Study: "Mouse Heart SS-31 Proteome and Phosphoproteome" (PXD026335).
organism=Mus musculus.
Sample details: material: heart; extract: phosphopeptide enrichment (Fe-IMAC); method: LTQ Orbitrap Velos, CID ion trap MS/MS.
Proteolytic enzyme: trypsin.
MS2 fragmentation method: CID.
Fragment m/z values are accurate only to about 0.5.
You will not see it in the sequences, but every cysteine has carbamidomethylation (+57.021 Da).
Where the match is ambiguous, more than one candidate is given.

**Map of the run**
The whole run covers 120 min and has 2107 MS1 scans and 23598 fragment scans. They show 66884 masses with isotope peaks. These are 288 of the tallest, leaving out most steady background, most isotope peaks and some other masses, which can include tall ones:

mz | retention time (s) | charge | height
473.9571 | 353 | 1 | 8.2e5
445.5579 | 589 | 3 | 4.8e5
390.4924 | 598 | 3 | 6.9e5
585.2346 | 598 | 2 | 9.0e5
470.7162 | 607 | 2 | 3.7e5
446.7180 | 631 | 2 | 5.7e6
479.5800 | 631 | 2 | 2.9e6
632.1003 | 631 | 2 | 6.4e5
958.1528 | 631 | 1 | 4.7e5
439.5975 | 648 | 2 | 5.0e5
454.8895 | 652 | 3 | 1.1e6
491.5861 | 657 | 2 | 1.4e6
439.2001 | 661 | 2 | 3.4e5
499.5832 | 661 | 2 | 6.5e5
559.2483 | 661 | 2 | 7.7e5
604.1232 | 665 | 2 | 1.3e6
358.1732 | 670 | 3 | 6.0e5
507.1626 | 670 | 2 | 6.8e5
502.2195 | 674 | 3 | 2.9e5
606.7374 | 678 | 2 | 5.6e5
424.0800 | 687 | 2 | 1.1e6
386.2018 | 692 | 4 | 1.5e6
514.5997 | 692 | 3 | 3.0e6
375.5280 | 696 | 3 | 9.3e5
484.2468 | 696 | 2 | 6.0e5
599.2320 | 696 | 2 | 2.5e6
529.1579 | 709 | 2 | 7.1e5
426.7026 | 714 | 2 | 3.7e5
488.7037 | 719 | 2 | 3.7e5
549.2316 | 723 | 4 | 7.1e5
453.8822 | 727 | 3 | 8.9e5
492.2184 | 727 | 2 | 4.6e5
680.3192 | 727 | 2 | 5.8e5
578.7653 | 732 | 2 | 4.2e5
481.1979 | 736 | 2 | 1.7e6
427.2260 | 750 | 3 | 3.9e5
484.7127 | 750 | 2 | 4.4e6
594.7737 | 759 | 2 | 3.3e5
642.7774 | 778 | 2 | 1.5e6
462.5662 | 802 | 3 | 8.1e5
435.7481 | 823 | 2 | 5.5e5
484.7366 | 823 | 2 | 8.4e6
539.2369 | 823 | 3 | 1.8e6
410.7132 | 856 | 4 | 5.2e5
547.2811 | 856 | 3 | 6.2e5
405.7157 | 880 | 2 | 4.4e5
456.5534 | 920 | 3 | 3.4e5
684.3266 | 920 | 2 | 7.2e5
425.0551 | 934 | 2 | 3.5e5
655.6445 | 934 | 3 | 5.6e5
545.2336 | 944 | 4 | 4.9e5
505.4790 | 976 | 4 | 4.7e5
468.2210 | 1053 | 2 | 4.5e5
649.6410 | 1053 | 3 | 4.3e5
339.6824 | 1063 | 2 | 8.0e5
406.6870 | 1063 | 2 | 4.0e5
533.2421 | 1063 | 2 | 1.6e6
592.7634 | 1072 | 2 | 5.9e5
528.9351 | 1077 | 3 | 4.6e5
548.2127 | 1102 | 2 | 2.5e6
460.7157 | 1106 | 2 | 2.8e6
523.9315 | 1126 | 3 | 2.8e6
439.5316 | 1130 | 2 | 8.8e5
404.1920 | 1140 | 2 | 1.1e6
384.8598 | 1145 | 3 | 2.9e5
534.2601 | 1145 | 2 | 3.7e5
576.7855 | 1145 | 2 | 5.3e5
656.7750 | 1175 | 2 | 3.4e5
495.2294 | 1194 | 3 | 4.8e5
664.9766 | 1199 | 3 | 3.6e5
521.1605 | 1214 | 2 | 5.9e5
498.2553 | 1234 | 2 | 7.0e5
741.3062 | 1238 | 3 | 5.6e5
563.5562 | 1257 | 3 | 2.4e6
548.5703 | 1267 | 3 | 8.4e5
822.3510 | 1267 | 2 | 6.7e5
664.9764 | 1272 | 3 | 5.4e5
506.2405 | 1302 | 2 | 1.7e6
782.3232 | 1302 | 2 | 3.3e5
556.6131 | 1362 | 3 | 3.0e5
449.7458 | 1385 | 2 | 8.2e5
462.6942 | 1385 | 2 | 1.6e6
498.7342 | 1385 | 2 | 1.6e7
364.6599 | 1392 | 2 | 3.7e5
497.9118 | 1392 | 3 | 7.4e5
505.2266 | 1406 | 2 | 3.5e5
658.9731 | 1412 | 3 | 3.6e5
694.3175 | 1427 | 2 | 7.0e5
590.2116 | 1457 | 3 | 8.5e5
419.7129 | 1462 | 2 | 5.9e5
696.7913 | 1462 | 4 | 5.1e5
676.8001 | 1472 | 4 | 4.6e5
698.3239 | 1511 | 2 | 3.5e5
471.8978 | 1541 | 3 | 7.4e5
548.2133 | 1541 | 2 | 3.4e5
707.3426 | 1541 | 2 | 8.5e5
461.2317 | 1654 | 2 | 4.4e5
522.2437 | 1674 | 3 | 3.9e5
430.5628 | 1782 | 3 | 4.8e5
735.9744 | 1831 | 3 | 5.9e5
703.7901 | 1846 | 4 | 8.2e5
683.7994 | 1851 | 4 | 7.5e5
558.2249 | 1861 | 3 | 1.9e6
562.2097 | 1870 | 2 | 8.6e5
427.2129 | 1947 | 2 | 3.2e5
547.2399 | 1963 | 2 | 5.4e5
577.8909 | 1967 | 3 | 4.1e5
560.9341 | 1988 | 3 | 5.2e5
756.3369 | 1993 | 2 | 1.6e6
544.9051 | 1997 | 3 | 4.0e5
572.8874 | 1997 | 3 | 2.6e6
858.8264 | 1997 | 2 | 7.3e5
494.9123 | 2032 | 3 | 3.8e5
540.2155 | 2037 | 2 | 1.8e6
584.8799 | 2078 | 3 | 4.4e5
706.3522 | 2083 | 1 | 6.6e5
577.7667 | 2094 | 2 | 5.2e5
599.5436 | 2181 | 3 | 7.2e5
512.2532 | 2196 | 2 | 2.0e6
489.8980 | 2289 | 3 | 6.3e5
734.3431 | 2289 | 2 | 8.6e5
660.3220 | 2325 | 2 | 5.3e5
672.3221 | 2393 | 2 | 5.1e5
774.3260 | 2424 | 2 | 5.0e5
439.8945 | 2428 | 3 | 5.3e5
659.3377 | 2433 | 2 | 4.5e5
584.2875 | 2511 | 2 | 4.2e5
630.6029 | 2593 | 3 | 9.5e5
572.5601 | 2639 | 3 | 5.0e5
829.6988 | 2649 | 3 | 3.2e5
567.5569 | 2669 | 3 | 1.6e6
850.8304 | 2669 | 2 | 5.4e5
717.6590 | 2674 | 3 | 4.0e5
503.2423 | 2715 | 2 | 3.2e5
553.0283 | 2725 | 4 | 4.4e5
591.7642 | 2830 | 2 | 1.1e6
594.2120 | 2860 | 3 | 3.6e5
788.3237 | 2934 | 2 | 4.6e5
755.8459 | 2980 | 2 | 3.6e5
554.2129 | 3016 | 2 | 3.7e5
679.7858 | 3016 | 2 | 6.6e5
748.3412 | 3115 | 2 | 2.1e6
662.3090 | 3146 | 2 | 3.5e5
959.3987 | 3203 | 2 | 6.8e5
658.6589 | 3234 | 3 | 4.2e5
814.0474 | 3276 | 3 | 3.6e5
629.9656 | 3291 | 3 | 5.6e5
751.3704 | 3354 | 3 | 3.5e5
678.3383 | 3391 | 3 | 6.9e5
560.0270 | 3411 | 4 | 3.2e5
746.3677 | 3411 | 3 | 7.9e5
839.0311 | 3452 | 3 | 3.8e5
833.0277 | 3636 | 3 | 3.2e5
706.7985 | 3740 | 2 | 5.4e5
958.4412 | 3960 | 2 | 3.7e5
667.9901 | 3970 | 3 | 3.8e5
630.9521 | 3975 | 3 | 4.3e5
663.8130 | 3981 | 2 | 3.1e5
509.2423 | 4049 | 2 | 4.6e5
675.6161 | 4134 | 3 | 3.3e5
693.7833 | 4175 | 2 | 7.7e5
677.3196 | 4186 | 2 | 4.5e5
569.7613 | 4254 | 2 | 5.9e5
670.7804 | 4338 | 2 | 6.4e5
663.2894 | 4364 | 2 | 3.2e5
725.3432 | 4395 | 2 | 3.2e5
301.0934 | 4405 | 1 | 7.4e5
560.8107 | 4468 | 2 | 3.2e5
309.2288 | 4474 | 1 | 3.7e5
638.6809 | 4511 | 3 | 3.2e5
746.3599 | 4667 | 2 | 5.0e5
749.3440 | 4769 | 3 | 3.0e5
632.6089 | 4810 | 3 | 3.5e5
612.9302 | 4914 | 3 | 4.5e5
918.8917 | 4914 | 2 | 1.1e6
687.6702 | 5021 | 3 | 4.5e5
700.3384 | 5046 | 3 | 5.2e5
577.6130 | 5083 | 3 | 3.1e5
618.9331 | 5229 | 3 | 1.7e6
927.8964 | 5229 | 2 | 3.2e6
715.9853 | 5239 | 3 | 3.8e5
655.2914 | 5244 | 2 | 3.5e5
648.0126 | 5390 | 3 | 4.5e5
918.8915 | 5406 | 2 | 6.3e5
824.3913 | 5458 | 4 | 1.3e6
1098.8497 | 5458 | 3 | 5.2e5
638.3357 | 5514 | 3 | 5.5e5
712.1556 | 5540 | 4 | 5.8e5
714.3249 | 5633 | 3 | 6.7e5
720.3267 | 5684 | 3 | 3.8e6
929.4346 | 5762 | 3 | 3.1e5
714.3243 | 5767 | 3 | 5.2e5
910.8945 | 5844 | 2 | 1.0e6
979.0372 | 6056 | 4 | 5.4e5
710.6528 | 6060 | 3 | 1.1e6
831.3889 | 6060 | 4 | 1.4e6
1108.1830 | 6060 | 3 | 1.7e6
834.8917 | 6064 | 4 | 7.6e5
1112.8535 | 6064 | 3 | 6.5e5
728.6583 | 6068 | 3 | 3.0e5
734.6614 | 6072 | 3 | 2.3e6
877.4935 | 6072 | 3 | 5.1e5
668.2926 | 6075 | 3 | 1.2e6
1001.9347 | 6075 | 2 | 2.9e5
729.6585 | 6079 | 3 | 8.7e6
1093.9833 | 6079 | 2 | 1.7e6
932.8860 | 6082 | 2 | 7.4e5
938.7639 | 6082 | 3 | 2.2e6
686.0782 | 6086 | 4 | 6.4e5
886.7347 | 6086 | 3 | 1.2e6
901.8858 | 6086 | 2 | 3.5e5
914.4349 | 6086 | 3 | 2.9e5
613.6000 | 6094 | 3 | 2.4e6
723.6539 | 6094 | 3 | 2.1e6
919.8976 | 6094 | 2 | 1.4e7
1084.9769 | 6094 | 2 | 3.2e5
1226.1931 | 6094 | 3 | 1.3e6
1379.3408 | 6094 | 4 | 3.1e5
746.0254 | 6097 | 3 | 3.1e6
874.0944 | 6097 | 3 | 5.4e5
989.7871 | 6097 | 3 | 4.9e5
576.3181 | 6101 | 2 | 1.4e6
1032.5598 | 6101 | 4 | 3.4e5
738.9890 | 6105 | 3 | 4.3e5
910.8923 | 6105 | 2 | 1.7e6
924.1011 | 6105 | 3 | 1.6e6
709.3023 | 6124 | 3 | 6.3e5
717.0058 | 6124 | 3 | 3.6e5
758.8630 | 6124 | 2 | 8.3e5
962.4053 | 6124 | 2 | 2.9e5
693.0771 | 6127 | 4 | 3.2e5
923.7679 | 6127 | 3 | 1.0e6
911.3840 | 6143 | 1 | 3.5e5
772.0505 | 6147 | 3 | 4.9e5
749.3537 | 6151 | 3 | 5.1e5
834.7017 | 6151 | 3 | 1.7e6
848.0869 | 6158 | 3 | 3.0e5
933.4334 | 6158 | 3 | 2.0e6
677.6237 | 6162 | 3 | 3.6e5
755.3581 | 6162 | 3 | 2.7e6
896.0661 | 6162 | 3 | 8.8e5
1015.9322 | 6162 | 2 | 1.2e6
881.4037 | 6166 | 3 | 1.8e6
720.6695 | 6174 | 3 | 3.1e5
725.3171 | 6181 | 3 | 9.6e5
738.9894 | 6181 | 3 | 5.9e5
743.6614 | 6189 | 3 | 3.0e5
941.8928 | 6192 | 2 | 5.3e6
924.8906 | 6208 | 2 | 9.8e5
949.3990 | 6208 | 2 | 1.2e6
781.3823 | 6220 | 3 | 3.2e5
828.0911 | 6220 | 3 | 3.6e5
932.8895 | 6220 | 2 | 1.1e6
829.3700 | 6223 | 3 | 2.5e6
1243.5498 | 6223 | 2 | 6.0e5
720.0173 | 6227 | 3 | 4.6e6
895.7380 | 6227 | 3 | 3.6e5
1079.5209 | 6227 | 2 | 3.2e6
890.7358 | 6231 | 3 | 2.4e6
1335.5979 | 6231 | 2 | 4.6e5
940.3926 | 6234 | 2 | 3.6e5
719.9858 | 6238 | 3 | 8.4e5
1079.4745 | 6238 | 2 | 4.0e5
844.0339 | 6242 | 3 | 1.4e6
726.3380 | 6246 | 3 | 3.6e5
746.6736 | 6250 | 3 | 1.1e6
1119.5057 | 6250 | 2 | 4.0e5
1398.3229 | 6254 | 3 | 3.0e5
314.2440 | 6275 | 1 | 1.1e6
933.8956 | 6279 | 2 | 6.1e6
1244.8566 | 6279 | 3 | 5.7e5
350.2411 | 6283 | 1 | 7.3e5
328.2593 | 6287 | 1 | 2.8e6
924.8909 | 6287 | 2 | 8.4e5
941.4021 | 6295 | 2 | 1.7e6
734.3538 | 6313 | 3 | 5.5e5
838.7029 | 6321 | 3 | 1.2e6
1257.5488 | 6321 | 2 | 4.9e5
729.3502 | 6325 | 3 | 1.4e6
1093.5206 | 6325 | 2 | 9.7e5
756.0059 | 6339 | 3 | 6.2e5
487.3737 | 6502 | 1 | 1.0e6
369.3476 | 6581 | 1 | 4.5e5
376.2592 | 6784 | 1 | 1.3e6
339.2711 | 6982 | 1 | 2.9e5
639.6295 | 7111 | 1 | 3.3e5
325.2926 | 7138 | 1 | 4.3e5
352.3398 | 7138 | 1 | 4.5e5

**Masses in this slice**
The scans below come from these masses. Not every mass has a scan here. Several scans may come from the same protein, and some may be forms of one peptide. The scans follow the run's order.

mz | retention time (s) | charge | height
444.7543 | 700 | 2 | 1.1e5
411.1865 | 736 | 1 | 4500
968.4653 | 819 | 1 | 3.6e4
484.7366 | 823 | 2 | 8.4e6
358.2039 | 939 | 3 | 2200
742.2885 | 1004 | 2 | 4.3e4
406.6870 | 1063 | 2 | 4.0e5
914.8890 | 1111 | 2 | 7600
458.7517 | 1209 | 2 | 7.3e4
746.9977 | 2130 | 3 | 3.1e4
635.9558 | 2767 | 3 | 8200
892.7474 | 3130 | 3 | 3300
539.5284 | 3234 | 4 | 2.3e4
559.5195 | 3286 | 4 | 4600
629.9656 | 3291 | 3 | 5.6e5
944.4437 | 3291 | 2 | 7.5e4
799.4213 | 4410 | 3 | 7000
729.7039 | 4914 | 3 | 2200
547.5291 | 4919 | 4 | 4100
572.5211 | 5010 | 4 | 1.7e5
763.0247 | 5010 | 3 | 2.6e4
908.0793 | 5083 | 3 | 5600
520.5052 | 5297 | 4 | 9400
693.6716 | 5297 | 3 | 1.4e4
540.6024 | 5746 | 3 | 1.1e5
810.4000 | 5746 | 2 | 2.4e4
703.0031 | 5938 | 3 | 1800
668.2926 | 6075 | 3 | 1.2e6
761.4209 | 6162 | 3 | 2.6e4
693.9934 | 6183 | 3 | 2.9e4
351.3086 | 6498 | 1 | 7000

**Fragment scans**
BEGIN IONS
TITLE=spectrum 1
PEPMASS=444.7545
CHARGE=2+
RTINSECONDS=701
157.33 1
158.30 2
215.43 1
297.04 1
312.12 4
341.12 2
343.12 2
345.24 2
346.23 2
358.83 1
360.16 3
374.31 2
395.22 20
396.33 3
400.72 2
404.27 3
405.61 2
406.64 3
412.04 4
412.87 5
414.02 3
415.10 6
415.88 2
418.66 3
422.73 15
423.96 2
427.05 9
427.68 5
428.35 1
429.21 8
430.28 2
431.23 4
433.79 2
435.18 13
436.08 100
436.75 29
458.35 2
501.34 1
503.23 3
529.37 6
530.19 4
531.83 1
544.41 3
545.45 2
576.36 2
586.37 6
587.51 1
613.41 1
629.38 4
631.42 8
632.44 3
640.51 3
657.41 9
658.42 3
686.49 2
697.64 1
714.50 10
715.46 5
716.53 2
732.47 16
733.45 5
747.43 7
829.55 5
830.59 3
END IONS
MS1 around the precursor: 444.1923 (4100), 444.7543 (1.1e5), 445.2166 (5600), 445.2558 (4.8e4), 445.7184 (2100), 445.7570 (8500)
Ions assigned:
ion	m/z
y4	360.16
y5	431.23
y6	544.41
y7	631.42
y8	732.47
b3	345.24
b4	458.35
b5	529.37
b6	586.37
b7	657.41
b8	714.50
a7	629.38
p-H2O²⁺	436.08
b6 isotope	587.51
y7 isotope	632.44
b7 isotope	658.42
y8 isotope	733.45
Best match: RTSLAGAGR
Reliability: confident
Alternatives: none
From: Myosin-binding protein C, cardiac-type (Mybpc3, Q3UIK0)

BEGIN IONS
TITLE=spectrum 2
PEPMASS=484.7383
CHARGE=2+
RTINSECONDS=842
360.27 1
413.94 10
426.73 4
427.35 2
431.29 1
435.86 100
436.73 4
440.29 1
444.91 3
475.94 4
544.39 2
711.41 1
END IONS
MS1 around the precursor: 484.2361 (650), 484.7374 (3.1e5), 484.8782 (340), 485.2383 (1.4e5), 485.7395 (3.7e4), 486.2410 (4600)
Ions assigned:
ion	m/z
b4-H3PO4	440.29
p-H3PO4²⁺	435.86
p-H2O²⁺	475.94
Best match: RTS[Phospho]LAGAGR
Reliability: fairly confident
Alternatives: RT[Phospho]SLAGAGR [doubtful]
These differ only in where the modification sits.
From: Myosin-binding protein C, cardiac-type (Mybpc3, Q3UIK0)

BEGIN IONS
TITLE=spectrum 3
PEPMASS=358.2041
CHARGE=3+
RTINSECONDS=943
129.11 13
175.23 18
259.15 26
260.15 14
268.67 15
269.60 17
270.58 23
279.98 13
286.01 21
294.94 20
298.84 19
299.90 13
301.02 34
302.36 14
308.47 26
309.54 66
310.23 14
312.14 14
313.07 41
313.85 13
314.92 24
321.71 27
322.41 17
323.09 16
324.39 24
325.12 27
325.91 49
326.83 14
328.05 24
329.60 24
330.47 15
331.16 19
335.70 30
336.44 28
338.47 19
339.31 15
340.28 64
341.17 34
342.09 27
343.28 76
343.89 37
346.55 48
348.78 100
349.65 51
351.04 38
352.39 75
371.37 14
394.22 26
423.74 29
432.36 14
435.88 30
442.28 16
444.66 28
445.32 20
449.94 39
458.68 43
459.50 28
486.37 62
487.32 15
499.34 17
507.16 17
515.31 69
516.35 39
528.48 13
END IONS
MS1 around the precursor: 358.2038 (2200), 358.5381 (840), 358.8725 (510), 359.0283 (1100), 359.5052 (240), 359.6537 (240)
Ions assigned:
ion	m/z
y1	175.23
y2	331.16
y7²⁺	351.04
b4	486.37
b7²⁺	343.28
b9²⁺	449.94
p-H2O³⁺	352.39
b4 isotope	487.32
Best match: [Formyl]-RTSLAGAGRR
Reliability: leaning
Alternatives: none
From: Myosin-binding protein C, cardiac-type (Mybpc3, Q3UIK0), if the peptide is right

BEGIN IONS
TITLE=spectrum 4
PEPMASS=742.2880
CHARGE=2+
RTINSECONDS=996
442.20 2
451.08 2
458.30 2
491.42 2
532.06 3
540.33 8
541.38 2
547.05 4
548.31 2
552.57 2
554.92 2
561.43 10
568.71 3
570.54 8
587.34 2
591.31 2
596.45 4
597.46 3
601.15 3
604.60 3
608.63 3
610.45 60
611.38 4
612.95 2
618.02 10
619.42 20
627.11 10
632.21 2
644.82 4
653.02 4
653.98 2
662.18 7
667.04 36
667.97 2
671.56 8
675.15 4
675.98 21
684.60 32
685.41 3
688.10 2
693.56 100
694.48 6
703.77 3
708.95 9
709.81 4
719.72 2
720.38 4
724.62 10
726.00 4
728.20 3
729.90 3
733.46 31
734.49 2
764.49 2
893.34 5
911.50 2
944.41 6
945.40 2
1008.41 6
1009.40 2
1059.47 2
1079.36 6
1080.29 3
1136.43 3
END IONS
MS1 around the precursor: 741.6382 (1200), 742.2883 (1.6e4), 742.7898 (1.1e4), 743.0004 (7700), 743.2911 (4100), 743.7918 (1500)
Ions assigned:
ion	m/z
y6	591.31
y7	720.38
y9	944.41
b7	893.34
b8	1008.41
b9	1079.36
b10	1136.43
b11²⁺	619.42
b12²⁺	675.98
b4-H3PO4	442.20
b11-H3PO4²⁺	570.54
b4 or b9²⁺	540.33
b5 or b12-H3PO4²⁺	627.11
p-H3PO4²⁺	693.56
p-H2O²⁺	733.46
y9 isotope	945.40
b8 isotope	1009.40
b9 isotope	1080.29
Best match: RTS[Phospho]DSHEDAGTLD
Reliability: tentative
Alternatives: RT[Phospho]SDSHEDAGTLD [tentative]
These differ only in where the modification sits.
From: Myosin-binding protein C, cardiac-type (Mybpc3, Q3UIK0)

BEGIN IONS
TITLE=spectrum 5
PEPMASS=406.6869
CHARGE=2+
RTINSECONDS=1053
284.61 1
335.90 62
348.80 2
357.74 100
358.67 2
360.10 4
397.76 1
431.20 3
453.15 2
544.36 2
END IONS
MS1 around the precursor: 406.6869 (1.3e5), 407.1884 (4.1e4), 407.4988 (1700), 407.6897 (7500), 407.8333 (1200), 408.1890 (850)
Relative to scan 1, the neutral mass is about 76.14 Da lighter. The peaks in common include scan 1's y4 and y5. Shifted by that mass: scan 1's b5 to 453.15 (b4 here).
Ions assigned:
ion	m/z
y4	360.10
y5	431.20
b4	453.15
p-H3PO4²⁺	357.74
Best match: TS[Phospho]LAGAGR
Reliability: leaning
Alternatives: T[Phospho]SLAGAGR [doubtful]
These differ only in where the modification sits.
From: Myosin-binding protein C, cardiac-type (Mybpc3, Q3UIK0)

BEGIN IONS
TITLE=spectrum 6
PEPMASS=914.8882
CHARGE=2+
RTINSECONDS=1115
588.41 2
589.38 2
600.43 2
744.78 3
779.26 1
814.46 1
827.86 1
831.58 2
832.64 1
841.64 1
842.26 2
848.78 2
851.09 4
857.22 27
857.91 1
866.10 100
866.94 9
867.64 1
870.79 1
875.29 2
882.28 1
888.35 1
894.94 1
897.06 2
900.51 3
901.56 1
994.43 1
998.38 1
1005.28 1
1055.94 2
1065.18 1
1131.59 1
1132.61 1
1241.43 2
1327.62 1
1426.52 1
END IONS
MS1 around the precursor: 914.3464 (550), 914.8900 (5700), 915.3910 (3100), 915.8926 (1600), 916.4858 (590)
Ions assigned:
ion	m/z
y5	588.41
y7	831.58
y13²⁺	744.78
b9-H3PO4	900.51
b13-H3PO4	1327.62
p-H3PO4²⁺	866.10
y7 isotope	832.64
b9-H3PO4 isotope	901.56
Best match: SSS[Phospho]RAEANDQDAIQEK
Reliability: leaning
Alternatives: S[Phospho]SSRAEANDQDAIQEK [doubtful]; SS[Phospho]SRAEANDQDAIQEK [doubtful]
These differ only in where the modification sits.
From: Myotilin (Myot, Q9JIF9)

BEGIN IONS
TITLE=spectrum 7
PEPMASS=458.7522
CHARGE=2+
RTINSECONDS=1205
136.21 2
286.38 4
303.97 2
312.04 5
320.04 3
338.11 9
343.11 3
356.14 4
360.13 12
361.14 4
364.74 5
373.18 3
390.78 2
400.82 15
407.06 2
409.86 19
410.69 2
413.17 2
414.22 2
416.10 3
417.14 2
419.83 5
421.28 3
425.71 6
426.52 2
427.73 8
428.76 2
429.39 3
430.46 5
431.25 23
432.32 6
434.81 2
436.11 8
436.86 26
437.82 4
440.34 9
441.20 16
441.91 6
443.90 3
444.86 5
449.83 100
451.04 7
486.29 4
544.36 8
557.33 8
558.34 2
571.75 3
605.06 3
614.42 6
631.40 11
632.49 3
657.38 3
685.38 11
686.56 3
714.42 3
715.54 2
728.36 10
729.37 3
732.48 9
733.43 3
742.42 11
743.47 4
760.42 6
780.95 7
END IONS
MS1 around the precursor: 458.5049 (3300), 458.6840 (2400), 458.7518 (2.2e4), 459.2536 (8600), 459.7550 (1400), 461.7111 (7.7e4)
Compared with scan 1, the neutral mass is about 28.00 Da heavier. Shared peaks include that scan's y4, y5, y6, y7 and y8. Shifted by that mass: that scan's b3 to 373.18, b4 to 486.29, b5 to 557.33, b7 to 685.38, b8 to 742.42.
Ions assigned:
ion	m/z
y4	360.13
y5	431.25
y6	544.36
y7	631.40
y8	732.48
b3	373.18
b4	486.29
b5	557.33
b7	685.38
b8	742.42
y5-NH3	414.22
b3-NH3	356.14
a7	657.38
p-H2O²⁺	449.83
y4 isotope	361.14
y5 isotope	432.32
b5 isotope	558.34
y7 isotope	632.49
b7 isotope	686.56
y8 isotope	733.43
b8 isotope	743.47
Best match: [Formyl]-RTSLAGAGR
Reliability: fairly confident
Alternatives: none
From: Myosin-binding protein C, cardiac-type (Mybpc3, Q3UIK0)

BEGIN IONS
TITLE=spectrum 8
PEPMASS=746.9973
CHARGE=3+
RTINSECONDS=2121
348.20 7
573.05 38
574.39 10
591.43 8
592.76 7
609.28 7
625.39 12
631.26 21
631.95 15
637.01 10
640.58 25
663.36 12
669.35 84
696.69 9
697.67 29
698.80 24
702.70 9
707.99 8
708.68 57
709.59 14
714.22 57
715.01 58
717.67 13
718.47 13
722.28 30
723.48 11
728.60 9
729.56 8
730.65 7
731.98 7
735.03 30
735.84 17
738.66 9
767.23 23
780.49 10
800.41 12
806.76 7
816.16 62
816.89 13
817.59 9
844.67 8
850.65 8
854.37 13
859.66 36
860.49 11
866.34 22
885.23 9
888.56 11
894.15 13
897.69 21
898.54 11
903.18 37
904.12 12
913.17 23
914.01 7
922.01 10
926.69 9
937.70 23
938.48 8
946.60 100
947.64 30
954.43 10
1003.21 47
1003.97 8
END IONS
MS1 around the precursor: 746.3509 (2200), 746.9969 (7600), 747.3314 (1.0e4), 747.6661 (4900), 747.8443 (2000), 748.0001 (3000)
Ions assigned:
ion	m/z
y5	625.39
y11²⁺	640.58
y14²⁺	816.16
y15²⁺	859.66
y16²⁺	903.18
y17²⁺	946.60
y18²⁺	1003.21
y18³⁺	669.35
b3	348.20
b6	609.28
b11²⁺	573.05
y6-H2O	722.28
y14-H2O²⁺	806.76
y13²⁺ or y14-H3PO4²⁺	767.23
p-H3PO4³⁺	714.22
y6-H2O isotope	723.48
Best match: SFISSSPSS[Phospho]PSRAQDHESPR
Reliability: doubtful
Alternatives: SFISSSPSSPSRAQDHES[Phospho]PR [doubtful]; SFISSSPSSPS[Phospho]RAQDHESPR [doubtful]; SFISSSPS[Phospho]SPSRAQDHESPR [doubtful]
These differ only in where the modification sits.
From: Sorbin and SH3 domain containing 2 (Sorbs2, B2RXQ9)

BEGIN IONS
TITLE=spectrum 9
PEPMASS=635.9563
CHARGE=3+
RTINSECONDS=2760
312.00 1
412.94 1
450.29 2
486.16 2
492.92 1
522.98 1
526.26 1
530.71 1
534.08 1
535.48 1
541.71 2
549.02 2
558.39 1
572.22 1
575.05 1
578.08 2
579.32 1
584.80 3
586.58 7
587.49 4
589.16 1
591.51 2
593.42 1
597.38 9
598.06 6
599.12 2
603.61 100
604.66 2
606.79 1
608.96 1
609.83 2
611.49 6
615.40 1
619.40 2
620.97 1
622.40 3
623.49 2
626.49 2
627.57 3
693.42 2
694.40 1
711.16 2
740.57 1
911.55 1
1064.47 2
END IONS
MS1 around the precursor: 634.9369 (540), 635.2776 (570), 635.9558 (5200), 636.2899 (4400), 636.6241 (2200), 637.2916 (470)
Ions assigned:
ion	m/z
y6	693.42
y11-H2O²⁺	609.83
p-H3PO4³⁺	603.61
y6 isotope	694.40
Best match: SLERPSSS[Phospho]ASMAGDFRK
Reliability: tentative
Alternatives: SLERPSS[Phospho]SASMAGDFRK [doubtful]; SLERPS[Phospho]SSASMAGDFRK [doubtful]; SLERPSSSAS[Phospho]MAGDFRK [doubtful]
These differ only in where the modification sits.
From: Sorbin and SH3 domain containing 2 (Sorbs2, B2RXQ9)

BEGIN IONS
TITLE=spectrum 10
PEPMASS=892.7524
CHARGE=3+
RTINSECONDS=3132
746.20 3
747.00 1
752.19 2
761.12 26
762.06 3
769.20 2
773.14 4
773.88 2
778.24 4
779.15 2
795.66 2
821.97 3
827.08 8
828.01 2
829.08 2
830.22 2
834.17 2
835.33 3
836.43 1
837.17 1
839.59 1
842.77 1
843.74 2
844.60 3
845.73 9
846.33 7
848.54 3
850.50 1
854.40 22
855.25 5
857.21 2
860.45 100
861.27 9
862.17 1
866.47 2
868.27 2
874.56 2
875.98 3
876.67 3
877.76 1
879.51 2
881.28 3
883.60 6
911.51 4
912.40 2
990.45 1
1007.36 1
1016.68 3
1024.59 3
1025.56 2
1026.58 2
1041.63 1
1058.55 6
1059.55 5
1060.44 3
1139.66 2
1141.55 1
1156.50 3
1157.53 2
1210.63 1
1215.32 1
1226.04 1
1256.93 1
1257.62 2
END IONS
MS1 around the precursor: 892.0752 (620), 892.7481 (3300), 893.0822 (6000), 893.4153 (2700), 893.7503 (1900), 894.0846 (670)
Ions assigned:
ion	m/z
y10	1024.59
y15²⁺	761.12
y19²⁺	1016.68
b11	1156.50
y17-H3PO4²⁺	845.73
b11-H3PO4	1058.55
p-H3PO4³⁺	860.45
y10 isotope	1025.56
b11 isotope	1157.53
Best match: GLGDQSSSRTS[Phospho]PGRADLPGSSSTFTK
Reliability: tentative
Alternatives: GLGDQSSS[Phospho]RTSPGRADLPGSSSTFTK [doubtful]; GLGDQS[Phospho]SSRTSPGRADLPGSSSTFTK [doubtful]; GLGDQSS[Phospho]SRTSPGRADLPGSSSTFTK [doubtful]
These differ only in where the modification sits.
From: Sorbin and SH3 domain containing 2 (Sorbs2, B2RXQ9)

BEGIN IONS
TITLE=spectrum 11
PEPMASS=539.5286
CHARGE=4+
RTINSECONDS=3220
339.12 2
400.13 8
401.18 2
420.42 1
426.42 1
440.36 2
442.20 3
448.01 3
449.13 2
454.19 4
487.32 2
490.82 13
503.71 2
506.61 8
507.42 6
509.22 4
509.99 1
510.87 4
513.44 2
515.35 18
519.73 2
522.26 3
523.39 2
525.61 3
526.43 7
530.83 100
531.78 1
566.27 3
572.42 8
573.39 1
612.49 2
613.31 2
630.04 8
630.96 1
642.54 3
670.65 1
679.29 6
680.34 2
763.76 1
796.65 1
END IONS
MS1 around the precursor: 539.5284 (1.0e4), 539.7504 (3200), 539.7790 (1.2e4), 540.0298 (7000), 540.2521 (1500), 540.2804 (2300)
Ions assigned:
ion	m/z
y10²⁺	572.42
y11²⁺	630.04
b5	525.61
b6	612.49
b10²⁺	506.61
Best match: KPLSVSPSTDGLRSPS[Phospho]PPPR
Reliability: tentative
Alternatives: KPLSVSPSTDGLRS[Phospho]PSPPPR [doubtful]
These differ only in where the modification sits.
From: Sorbin and SH3 domain containing 2 (Sorbs2, B2RXQ9)

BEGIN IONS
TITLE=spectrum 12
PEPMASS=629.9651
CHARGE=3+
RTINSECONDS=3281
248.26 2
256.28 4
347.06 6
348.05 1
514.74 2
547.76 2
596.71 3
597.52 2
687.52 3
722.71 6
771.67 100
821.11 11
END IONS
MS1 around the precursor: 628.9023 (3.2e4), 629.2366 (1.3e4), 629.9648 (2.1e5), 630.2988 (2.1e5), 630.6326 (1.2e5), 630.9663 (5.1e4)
Ions assigned:
ion	m/z
y12²⁺	687.52
y14²⁺	771.67
y14³⁺	514.74
y15²⁺	821.11
b2	248.26
b3	347.06
Best match: SCVPAPRPSAPDLS[Phospho]PTR
Reliability: leaning
Alternatives: SCVPAPRPS[Phospho]APDLSPTR [doubtful]; SCVPAPRPSAPDLSPT[Phospho]R [doubtful]
These differ only in where the modification sits.
From: Sorbin and SH3 domain containing 2 (Sorbs2, B2RXQ9)

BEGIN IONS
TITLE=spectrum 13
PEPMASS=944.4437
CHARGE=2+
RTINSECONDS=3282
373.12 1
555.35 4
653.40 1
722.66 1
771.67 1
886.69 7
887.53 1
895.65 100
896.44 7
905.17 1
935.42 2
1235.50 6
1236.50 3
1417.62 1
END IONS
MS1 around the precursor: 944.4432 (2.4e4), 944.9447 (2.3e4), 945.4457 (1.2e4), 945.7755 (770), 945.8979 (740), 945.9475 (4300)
Ions assigned:
ion	m/z
y3	373.12
b12	1235.50
y5-H3PO4	555.35
b9-NH3	935.42
b14-H3PO4	1417.62
p-H3PO4²⁺	895.65
b12 isotope	1236.50
Best match: SCVPAPRPSAPDLS[Phospho]PTR
Reliability: fairly confident
Alternatives: none
From: Sorbin and SH3 domain containing 2 (Sorbs2, B2RXQ9)

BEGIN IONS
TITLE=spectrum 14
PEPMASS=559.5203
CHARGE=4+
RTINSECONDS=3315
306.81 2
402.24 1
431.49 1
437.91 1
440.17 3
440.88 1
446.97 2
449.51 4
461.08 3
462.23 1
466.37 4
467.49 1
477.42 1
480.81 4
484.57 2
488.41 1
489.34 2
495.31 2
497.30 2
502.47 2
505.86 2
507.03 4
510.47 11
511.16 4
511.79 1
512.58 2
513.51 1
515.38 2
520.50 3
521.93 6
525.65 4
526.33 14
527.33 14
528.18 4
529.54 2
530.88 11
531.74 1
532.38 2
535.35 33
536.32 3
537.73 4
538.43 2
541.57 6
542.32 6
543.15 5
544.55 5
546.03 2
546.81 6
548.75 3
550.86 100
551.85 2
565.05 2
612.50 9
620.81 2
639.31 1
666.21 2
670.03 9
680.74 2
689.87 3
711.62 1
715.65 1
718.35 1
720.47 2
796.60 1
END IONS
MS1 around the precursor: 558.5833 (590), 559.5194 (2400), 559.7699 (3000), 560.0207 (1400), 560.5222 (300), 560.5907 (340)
Ions assigned:
ion	m/z
y4	466.37
b10²⁺	507.03
b11-H2O²⁺	526.33
b6 or y10²⁺	612.50
y11²⁺ or b13²⁺	670.03
y4 isotope	467.49
Best match: KPLSVSPSTDGLRS[Phospho]PS[Phospho]PPPR
Reliability: doubtful
Alternatives: KPLSVS[Phospho]PSTDGLRS[Phospho]PSPPPR [doubtful]; KPLSVS[Phospho]PSTDGLRSPS[Phospho]PPPR [doubtful]; KPLSVSPS[Phospho]TDGLRS[Phospho]PSPPPR [doubtful]
These differ only in where the modification sits.
From: Sorbin and SH3 domain containing 2 (Sorbs2, B2RXQ9), if the peptide is right

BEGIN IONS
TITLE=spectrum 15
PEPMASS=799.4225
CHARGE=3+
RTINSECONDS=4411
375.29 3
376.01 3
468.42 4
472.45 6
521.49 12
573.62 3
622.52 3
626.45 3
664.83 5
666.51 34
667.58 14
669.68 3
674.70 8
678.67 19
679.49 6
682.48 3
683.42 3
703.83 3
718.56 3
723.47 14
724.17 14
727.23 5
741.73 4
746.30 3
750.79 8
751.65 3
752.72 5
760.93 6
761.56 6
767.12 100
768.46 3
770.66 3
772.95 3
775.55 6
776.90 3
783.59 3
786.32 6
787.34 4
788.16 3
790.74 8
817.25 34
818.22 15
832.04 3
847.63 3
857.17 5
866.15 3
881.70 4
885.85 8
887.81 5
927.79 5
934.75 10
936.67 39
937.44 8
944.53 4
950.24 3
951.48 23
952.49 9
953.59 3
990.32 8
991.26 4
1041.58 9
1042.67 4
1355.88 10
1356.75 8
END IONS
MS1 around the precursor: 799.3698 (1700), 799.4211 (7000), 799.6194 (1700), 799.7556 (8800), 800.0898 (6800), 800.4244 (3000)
Ions assigned:
ion	m/z
y4	468.42
y6	666.51
y7	847.63
y8	944.53
y9	1041.58
y9²⁺	521.49
y13²⁺	723.47
y16²⁺	934.75
b8	951.48
b12	1355.88
b12²⁺	678.67
b14²⁺	775.55
y7-H3PO4²⁺	375.29
y9-H3PO4²⁺	472.45
y14-H3PO4²⁺	752.72
b15-H3PO4²⁺ or y15-H3PO4²⁺	817.25
p-H3PO4³⁺	767.12
y6 isotope	667.58
b8 isotope	952.49
y9 isotope	1042.67
b12 isotope	1356.75
Best match: SSILQHERPPPLPPT[Phospho]PTPVPR
Reliability: leaning
Alternatives: SSILQHERPPPLPPTPT[Phospho]PVPR [doubtful]
These differ only in where the modification sits.
From: Sorbin and SH3 domain containing 2 (Sorbs2, B2RXQ9)

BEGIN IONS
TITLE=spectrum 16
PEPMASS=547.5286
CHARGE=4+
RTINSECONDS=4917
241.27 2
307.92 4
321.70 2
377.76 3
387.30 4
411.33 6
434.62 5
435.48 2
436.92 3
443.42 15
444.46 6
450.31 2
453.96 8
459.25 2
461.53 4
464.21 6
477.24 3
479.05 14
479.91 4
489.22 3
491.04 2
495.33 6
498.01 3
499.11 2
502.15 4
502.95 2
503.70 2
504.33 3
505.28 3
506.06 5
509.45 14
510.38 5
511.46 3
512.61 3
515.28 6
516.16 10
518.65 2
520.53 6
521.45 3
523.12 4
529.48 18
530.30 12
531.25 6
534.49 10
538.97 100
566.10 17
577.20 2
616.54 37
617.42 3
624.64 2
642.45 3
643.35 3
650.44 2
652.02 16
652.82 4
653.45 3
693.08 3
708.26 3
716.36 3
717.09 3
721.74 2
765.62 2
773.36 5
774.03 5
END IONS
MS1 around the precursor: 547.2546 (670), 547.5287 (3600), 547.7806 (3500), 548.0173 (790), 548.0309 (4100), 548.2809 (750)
Ions assigned:
ion	m/z
y9²⁺	509.45
y10²⁺	566.10
y11²⁺	616.54
y12²⁺	652.02
y14³⁺	516.16
b5	642.45
b7²⁺	443.42
b8²⁺	479.05
b9²⁺ or b4	529.48
Best match: [Formyl]-HHLIINEATLEDAGHYAVR
Reliability: fairly confident
Alternatives: none
From: Myosin-binding protein C, cardiac-type (Mybpc3, Q3UIK0)

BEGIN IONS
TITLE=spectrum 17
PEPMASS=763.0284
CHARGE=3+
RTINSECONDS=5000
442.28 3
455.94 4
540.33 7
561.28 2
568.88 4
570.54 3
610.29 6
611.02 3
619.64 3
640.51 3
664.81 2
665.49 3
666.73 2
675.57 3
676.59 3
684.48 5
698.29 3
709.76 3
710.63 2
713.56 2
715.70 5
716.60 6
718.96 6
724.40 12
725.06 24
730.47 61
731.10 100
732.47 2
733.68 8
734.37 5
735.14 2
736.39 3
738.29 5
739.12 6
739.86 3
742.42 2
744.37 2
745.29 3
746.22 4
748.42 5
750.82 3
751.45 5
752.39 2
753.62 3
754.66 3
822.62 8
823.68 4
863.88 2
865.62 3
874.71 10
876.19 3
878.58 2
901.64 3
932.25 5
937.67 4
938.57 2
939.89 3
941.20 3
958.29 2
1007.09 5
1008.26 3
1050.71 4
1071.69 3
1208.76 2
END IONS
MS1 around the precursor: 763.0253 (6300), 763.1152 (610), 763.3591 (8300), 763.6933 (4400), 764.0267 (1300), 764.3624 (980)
Ions assigned:
ion	m/z
y7	822.62
y8	937.67
y9	1050.71
y11	1208.76
b13-H3PO4²⁺	684.48
b13-H2O²⁺	724.40
b17-H3PO4²⁺	901.64
p-H3PO4³⁺	730.47
y7 isotope	823.68
y8 isotope	938.57
Best match: RTSDS[Phospho]HEDAGTLDFSSLLKK
Reliability: tentative
Alternatives: RTS[Phospho]DSHEDAGTLDFSSLLKK [doubtful]; RT[Phospho]SDSHEDAGTLDFSSLLKK [doubtful]
These differ only in where the modification sits.
From: Myosin-binding protein C, cardiac-type (Mybpc3, Q3UIK0)

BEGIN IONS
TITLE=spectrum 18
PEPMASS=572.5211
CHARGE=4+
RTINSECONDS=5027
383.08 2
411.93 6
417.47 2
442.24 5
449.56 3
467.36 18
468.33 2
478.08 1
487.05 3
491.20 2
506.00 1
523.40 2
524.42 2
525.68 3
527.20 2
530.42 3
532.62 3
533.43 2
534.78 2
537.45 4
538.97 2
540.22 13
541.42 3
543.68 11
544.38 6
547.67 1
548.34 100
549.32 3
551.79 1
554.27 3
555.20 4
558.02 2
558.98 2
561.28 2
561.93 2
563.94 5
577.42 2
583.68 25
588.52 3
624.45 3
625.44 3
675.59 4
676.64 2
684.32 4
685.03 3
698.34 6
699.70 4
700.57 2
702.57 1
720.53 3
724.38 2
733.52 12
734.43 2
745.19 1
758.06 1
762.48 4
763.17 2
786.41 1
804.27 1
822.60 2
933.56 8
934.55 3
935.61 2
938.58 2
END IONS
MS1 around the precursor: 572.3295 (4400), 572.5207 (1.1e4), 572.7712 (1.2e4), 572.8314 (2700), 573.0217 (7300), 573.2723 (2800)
Ions assigned:
ion	m/z
y5	588.52
y14²⁺	762.48
b9²⁺	540.22
b13²⁺	733.52
b4-H2O	442.24
b13-H3PO4²⁺	684.32
p-H3PO4⁴⁺	548.34
Best match: RTSDS[Phospho]HEDAGTLDFSSLLKK
Reliability: tentative
Alternatives: RTS[Phospho]DSHEDAGTLDFSSLLKK [doubtful]; RT[Phospho]SDSHEDAGTLDFSSLLKK [doubtful]
These differ only in where the modification sits.
From: Myosin-binding protein C, cardiac-type (Mybpc3, Q3UIK0)

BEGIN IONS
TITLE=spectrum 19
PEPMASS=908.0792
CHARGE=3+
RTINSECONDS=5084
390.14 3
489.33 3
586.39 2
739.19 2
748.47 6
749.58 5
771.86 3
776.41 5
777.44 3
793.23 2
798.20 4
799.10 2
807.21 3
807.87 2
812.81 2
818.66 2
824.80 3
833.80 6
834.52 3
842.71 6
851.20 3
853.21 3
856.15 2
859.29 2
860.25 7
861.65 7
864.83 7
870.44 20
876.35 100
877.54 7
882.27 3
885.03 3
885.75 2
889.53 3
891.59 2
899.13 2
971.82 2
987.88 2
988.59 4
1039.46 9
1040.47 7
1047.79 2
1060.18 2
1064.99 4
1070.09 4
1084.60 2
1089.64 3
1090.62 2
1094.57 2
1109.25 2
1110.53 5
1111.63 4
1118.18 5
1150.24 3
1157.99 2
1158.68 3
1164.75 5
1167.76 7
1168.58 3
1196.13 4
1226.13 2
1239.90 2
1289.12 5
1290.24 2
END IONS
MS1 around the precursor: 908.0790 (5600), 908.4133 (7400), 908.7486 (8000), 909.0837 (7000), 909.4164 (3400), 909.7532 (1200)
Ions assigned:
ion	m/z
y4	390.14
y5	489.33
y7	748.47
y8	876.35
y9	1039.46
y10	1110.53
b20-H3PO4²⁺	1118.18
y8 isotope	877.54
y10 isotope	1111.63
Best match: RTLTIS[Phospho]QCSLADDAAYQCVVGGEK
Reliability: tentative
Alternatives: RTLT[Phospho]ISQCSLADDAAYQCVVGGEK [doubtful]; RT[Phospho]LTISQCSLADDAAYQCVVGGEK [doubtful]; RTLTISQCS[Phospho]LADDAAYQCVVGGEK [doubtful]
These differ only in where the modification sits.
From: Myosin-binding protein C, cardiac-type (Mybpc3, Q3UIK0)

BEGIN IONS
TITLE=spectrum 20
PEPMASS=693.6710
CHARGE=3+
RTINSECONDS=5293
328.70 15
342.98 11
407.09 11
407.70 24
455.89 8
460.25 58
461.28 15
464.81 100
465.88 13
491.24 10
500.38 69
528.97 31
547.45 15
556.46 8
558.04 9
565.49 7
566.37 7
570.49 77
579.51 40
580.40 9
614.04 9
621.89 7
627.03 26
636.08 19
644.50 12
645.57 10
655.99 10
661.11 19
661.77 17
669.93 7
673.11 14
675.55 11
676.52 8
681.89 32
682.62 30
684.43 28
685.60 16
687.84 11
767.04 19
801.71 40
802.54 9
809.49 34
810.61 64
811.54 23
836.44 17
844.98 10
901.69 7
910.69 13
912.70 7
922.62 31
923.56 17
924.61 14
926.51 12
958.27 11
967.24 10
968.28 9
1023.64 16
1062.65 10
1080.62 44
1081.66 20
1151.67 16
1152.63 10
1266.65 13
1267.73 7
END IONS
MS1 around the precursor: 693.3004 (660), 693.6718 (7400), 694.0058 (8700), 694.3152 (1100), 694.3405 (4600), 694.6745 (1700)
Ions assigned:
ion	m/z
y5	547.45
y7	809.49
y8	922.62
y9	1023.64
y10	1080.62
y11	1151.67
y12	1266.65
b4	460.25
b6²⁺	342.98
b8²⁺	464.81
b9²⁺	500.38
b10²⁺	528.97
b11²⁺	579.51
b12²⁺	636.08
b17²⁺	910.69
b18²⁺	967.24
y10-H2O	1062.65
b9-H2O²⁺	491.24
b11-H2O²⁺	570.49
b12-H2O²⁺	627.03
b16-H2O²⁺	844.98
b17-H2O²⁺	901.69
b6 or b13-H2O²⁺	684.43
y14²⁺ or b14²⁺	767.04
y15²⁺ or b15²⁺	810.61
p-H2O³⁺	687.84
b4 isotope	461.28
y8 isotope	923.56
y10 isotope	1081.66
y11 isotope	1152.63
y12 isotope	1267.73
Best match: RTSDSHEDAGTLDFSSLLK
Reliability: confident
Alternatives: none
From: Myosin-binding protein C, cardiac-type (Mybpc3, Q3UIK0)

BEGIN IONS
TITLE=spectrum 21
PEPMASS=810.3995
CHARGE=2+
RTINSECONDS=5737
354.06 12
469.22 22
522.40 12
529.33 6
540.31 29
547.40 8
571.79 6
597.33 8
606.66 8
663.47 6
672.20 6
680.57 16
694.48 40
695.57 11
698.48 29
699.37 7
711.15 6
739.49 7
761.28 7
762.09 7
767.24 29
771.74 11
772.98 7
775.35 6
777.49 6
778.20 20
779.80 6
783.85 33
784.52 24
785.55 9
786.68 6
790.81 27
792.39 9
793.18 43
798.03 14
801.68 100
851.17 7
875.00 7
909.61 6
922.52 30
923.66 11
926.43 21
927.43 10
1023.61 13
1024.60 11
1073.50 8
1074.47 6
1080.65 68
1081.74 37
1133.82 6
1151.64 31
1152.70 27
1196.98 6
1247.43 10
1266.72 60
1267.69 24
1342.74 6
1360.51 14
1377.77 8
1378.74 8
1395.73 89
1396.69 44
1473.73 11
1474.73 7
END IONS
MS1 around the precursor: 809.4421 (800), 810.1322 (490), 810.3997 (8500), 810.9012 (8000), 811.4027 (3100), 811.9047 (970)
Relative to scan 20, this peptide measures about 459.21 Da lighter. Recurring here: scan 20's y5, y8, y9, y10, y11 and y12.
Ions assigned:
ion	m/z
y5	547.40
y6	694.48
y8	922.52
y9	1023.61
y10	1080.65
y11	1151.64
y12	1266.72
y13	1395.73
y14²⁺	767.24
b3	354.06
b4	469.22
b5	540.31
b6	597.33
b9	926.43
b10	1073.50
b12	1247.43
b13	1360.51
b14	1473.73
y5-H2O	529.33
y7-NH3	792.39
y13-H2O	1377.77
b13-H2O	1342.74
y13²⁺ or b7	698.48
p-H2O²⁺	801.68
y6 isotope	695.57
y8 isotope	923.66
b9 isotope	927.43
b10 isotope	1074.47
y10 isotope	1081.74
y11 isotope	1152.70
y12 isotope	1267.69
y13 isotope	1396.69
b14 isotope	1474.73
Best match: SHEDAGTLDFSSLLK
Reliability: confident
Alternatives: none
From: Myosin-binding protein C, cardiac-type (Mybpc3, Q3UIK0)

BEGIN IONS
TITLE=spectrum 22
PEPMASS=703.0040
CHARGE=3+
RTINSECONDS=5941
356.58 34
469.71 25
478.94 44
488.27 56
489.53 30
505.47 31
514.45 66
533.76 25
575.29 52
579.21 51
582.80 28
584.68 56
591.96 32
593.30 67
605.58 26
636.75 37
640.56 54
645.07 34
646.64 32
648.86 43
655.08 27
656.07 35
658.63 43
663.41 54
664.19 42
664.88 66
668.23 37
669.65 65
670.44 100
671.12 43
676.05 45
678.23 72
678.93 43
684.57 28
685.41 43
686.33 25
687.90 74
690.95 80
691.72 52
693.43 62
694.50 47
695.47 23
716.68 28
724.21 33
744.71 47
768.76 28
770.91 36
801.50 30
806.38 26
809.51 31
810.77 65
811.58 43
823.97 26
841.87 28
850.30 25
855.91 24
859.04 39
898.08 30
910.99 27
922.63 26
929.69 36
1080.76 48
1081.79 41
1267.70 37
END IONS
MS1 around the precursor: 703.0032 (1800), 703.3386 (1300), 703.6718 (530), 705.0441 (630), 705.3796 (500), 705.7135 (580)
Compared with scan 20, the neutral mass is about 28.00 Da heavier. Recurring here: that scan's y7, y8 and y10. Shifted by that mass, divided by the ion's charge: that scan's b4 to 488.27, b8²⁺ to 478.94, b9²⁺ to 514.45, b11²⁺ to 593.30.
Ions assigned:
ion	m/z
y7	809.51
y8	922.63
y10	1080.76
y15²⁺	810.77
b4	488.27
b5	575.29
b8²⁺	478.94
b9²⁺	514.45
b11²⁺	593.30
b10-H2O²⁺	533.76
y16³⁺ or b16³⁺	579.21
y10 isotope	1081.79
Best match: [Formyl]-RTSDSHEDAGTLDFSSLLK
Reliability: fairly confident
Alternatives: none
From: Myosin-binding protein C, cardiac-type (Mybpc3, Q3UIK0)

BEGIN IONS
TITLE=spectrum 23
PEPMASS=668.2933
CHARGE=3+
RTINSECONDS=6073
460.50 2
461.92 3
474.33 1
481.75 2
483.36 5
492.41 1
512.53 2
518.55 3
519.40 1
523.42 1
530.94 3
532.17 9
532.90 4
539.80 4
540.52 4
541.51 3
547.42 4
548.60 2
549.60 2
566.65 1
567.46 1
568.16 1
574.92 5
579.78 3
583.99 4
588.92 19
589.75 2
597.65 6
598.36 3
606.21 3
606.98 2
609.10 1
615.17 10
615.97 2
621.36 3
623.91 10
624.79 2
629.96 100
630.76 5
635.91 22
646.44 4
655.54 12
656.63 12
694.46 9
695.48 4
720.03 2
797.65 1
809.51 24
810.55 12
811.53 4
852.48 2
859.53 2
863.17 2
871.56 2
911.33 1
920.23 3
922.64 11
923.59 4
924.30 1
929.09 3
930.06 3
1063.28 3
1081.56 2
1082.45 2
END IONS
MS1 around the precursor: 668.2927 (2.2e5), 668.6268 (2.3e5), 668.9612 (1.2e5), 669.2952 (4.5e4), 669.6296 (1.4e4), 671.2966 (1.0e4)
Against scan 20, the neutral mass is about 76.13 Da lighter. Recurring here: that scan's y5, y7 and y8. Moved by the same mass, divided by the ion's charge: that scan's b18²⁺ to 929.09 (b17²⁺ here).
Ions assigned:
ion	m/z
y4	460.50
y5	547.42
y6	694.46
y7	809.51
y8	922.64
b10	1081.56
b12²⁺	655.54
b17²⁺	929.09
b11-H2O²⁺	588.92
p-H3PO4³⁺	635.91
y6 isotope	695.48
y8 isotope	923.59
b10 isotope	1082.45
Best match: T[Phospho]SDSHEDAGTLDFSSLLK
Reliability: tentative
Alternatives: TS[Phospho]DSHEDAGTLDFSSLLK [doubtful]; TSDS[Phospho]HEDAGTLDFSSLLK [doubtful]
These differ only in where the modification sits.
From: Myosin-binding protein C, cardiac-type (Mybpc3, Q3UIK0)

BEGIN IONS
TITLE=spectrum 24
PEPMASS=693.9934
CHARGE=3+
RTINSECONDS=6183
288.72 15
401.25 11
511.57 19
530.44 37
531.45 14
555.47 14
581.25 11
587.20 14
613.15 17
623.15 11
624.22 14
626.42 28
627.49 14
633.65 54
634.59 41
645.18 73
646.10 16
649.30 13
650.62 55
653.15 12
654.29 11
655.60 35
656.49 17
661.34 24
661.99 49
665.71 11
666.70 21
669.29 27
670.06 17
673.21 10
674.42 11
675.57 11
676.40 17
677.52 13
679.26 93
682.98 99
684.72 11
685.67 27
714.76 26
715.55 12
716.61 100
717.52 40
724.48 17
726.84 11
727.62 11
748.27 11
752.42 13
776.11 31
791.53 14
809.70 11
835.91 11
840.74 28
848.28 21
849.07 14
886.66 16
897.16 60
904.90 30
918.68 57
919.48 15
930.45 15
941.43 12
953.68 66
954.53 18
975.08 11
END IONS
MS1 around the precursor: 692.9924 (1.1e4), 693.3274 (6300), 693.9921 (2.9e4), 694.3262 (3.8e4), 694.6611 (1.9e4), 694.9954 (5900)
Ions assigned:
ion	m/z
y3	401.25
y5	716.61
y7	930.45
y11²⁺	679.26
y16³⁺	655.60
b5	653.15
b6	724.48
b12²⁺	682.98
b13²⁺	776.11
b15²⁺	897.16
b16²⁺	953.68
b13-H3PO4²⁺	726.84
b14-H3PO4²⁺	791.53
y4 or y8²⁺	530.44
b11²⁺ or b12-H3PO4²⁺	633.65
p-H3PO4³⁺	661.34
y5 isotope	717.52
Best match: DS[Phospho]KLEAPAEEDVWEILR
Reliability: confident
Alternatives: none
From: Myosin-binding protein C, cardiac-type (Mybpc3, Q3UIK0)

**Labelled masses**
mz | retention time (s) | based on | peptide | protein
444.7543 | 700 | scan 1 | RTSLAGAGR | Mybpc3
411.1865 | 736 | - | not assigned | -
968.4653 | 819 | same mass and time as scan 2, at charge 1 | RTS[Phospho]LAGAGR (site uncertain) | Mybpc3
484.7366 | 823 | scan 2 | RTS[Phospho]LAGAGR (site uncertain) | Mybpc3
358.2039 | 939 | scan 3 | [Formyl]-RTSLAGAGRR (uncertain) | Mybpc3, if the peptide is right
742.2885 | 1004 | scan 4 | RTS[Phospho]DSHEDAGTLD (site uncertain) | Mybpc3
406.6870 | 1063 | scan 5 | TS[Phospho]LAGAGR (site uncertain) | Mybpc3
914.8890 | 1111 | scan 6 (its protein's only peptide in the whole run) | SSS[Phospho]RAEANDQDAIQEK (site uncertain) | Myot (rests on one peptide)
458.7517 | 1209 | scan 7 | [Formyl]-RTSLAGAGR | Mybpc3
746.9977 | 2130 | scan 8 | SFISSSPSS[Phospho]PSRAQDHESPR (site uncertain) | Sorbs2
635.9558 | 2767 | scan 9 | SLERPSSS[Phospho]ASMAGDFRK (site uncertain) | Sorbs2
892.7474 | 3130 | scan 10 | GLGDQSSSRTS[Phospho]PGRADLPGSSSTFTK (site uncertain) | Sorbs2
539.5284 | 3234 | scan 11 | KPLSVSPSTDGLRSPS[Phospho]PPPR (site uncertain) | Sorbs2
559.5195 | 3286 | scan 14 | KPLSVSPSTDGLRS[Phospho]PS[Phospho]PPPR (only a guess) | Sorbs2, if the peptide is right
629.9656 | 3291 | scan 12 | SCVPAPRPSAPDLS[Phospho]PTR (site uncertain) | Sorbs2
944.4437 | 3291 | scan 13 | SCVPAPRPSAPDLS[Phospho]PTR | Sorbs2
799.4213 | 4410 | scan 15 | SSILQHERPPPLPPT[Phospho]PTPVPR (site uncertain) | Sorbs2
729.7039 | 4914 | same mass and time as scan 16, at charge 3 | [Formyl]-HHLIINEATLEDAGHYAVR | Mybpc3
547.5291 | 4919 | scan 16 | [Formyl]-HHLIINEATLEDAGHYAVR | Mybpc3
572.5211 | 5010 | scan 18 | RTSDS[Phospho]HEDAGTLDFSSLLKK (site uncertain) | Mybpc3
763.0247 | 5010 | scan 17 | RTSDS[Phospho]HEDAGTLDFSSLLKK (site uncertain) | Mybpc3
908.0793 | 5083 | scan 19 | RTLTIS[Phospho]QCSLADDAAYQCVVGGEK (site uncertain) | Mybpc3
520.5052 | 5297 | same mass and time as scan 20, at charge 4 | RTSDSHEDAGTLDFSSLLK | Mybpc3
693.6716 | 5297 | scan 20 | RTSDSHEDAGTLDFSSLLK | Mybpc3
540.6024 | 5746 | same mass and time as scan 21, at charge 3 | SHEDAGTLDFSSLLK | Mybpc3
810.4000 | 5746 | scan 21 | SHEDAGTLDFSSLLK | Mybpc3
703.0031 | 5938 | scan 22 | [Formyl]-RTSDSHEDAGTLDFSSLLK | Mybpc3
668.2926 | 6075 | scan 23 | T[Phospho]SDSHEDAGTLDFSSLLK (site uncertain) | Mybpc3
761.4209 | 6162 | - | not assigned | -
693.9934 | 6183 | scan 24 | DS[Phospho]KLEAPAEEDVWEILR | Mybpc3
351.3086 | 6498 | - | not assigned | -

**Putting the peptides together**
- Scans 1, 2, 4, 5, 7, 16, 17, 18, 19, 20, 21, 22, 23 and 24: 10 peptides of Myosin-binding protein C, cardiac-type (Mybpc3, Q3UIK0). These scans cover residues 279-307, 314-330, 423-446 and 514-532 of its 1278 residues. Scan 3 may belong here too.
- Scans 8, 9, 10, 11, 12, 13 and 15: 6 peptides of Sorbin and SH3 domain containing 2 (Sorbs2, B2RXQ9). These scans cover residues 246-266, 271-307, 318-334 and 347-392 of its 652 residues. Scan 14 may belong here too.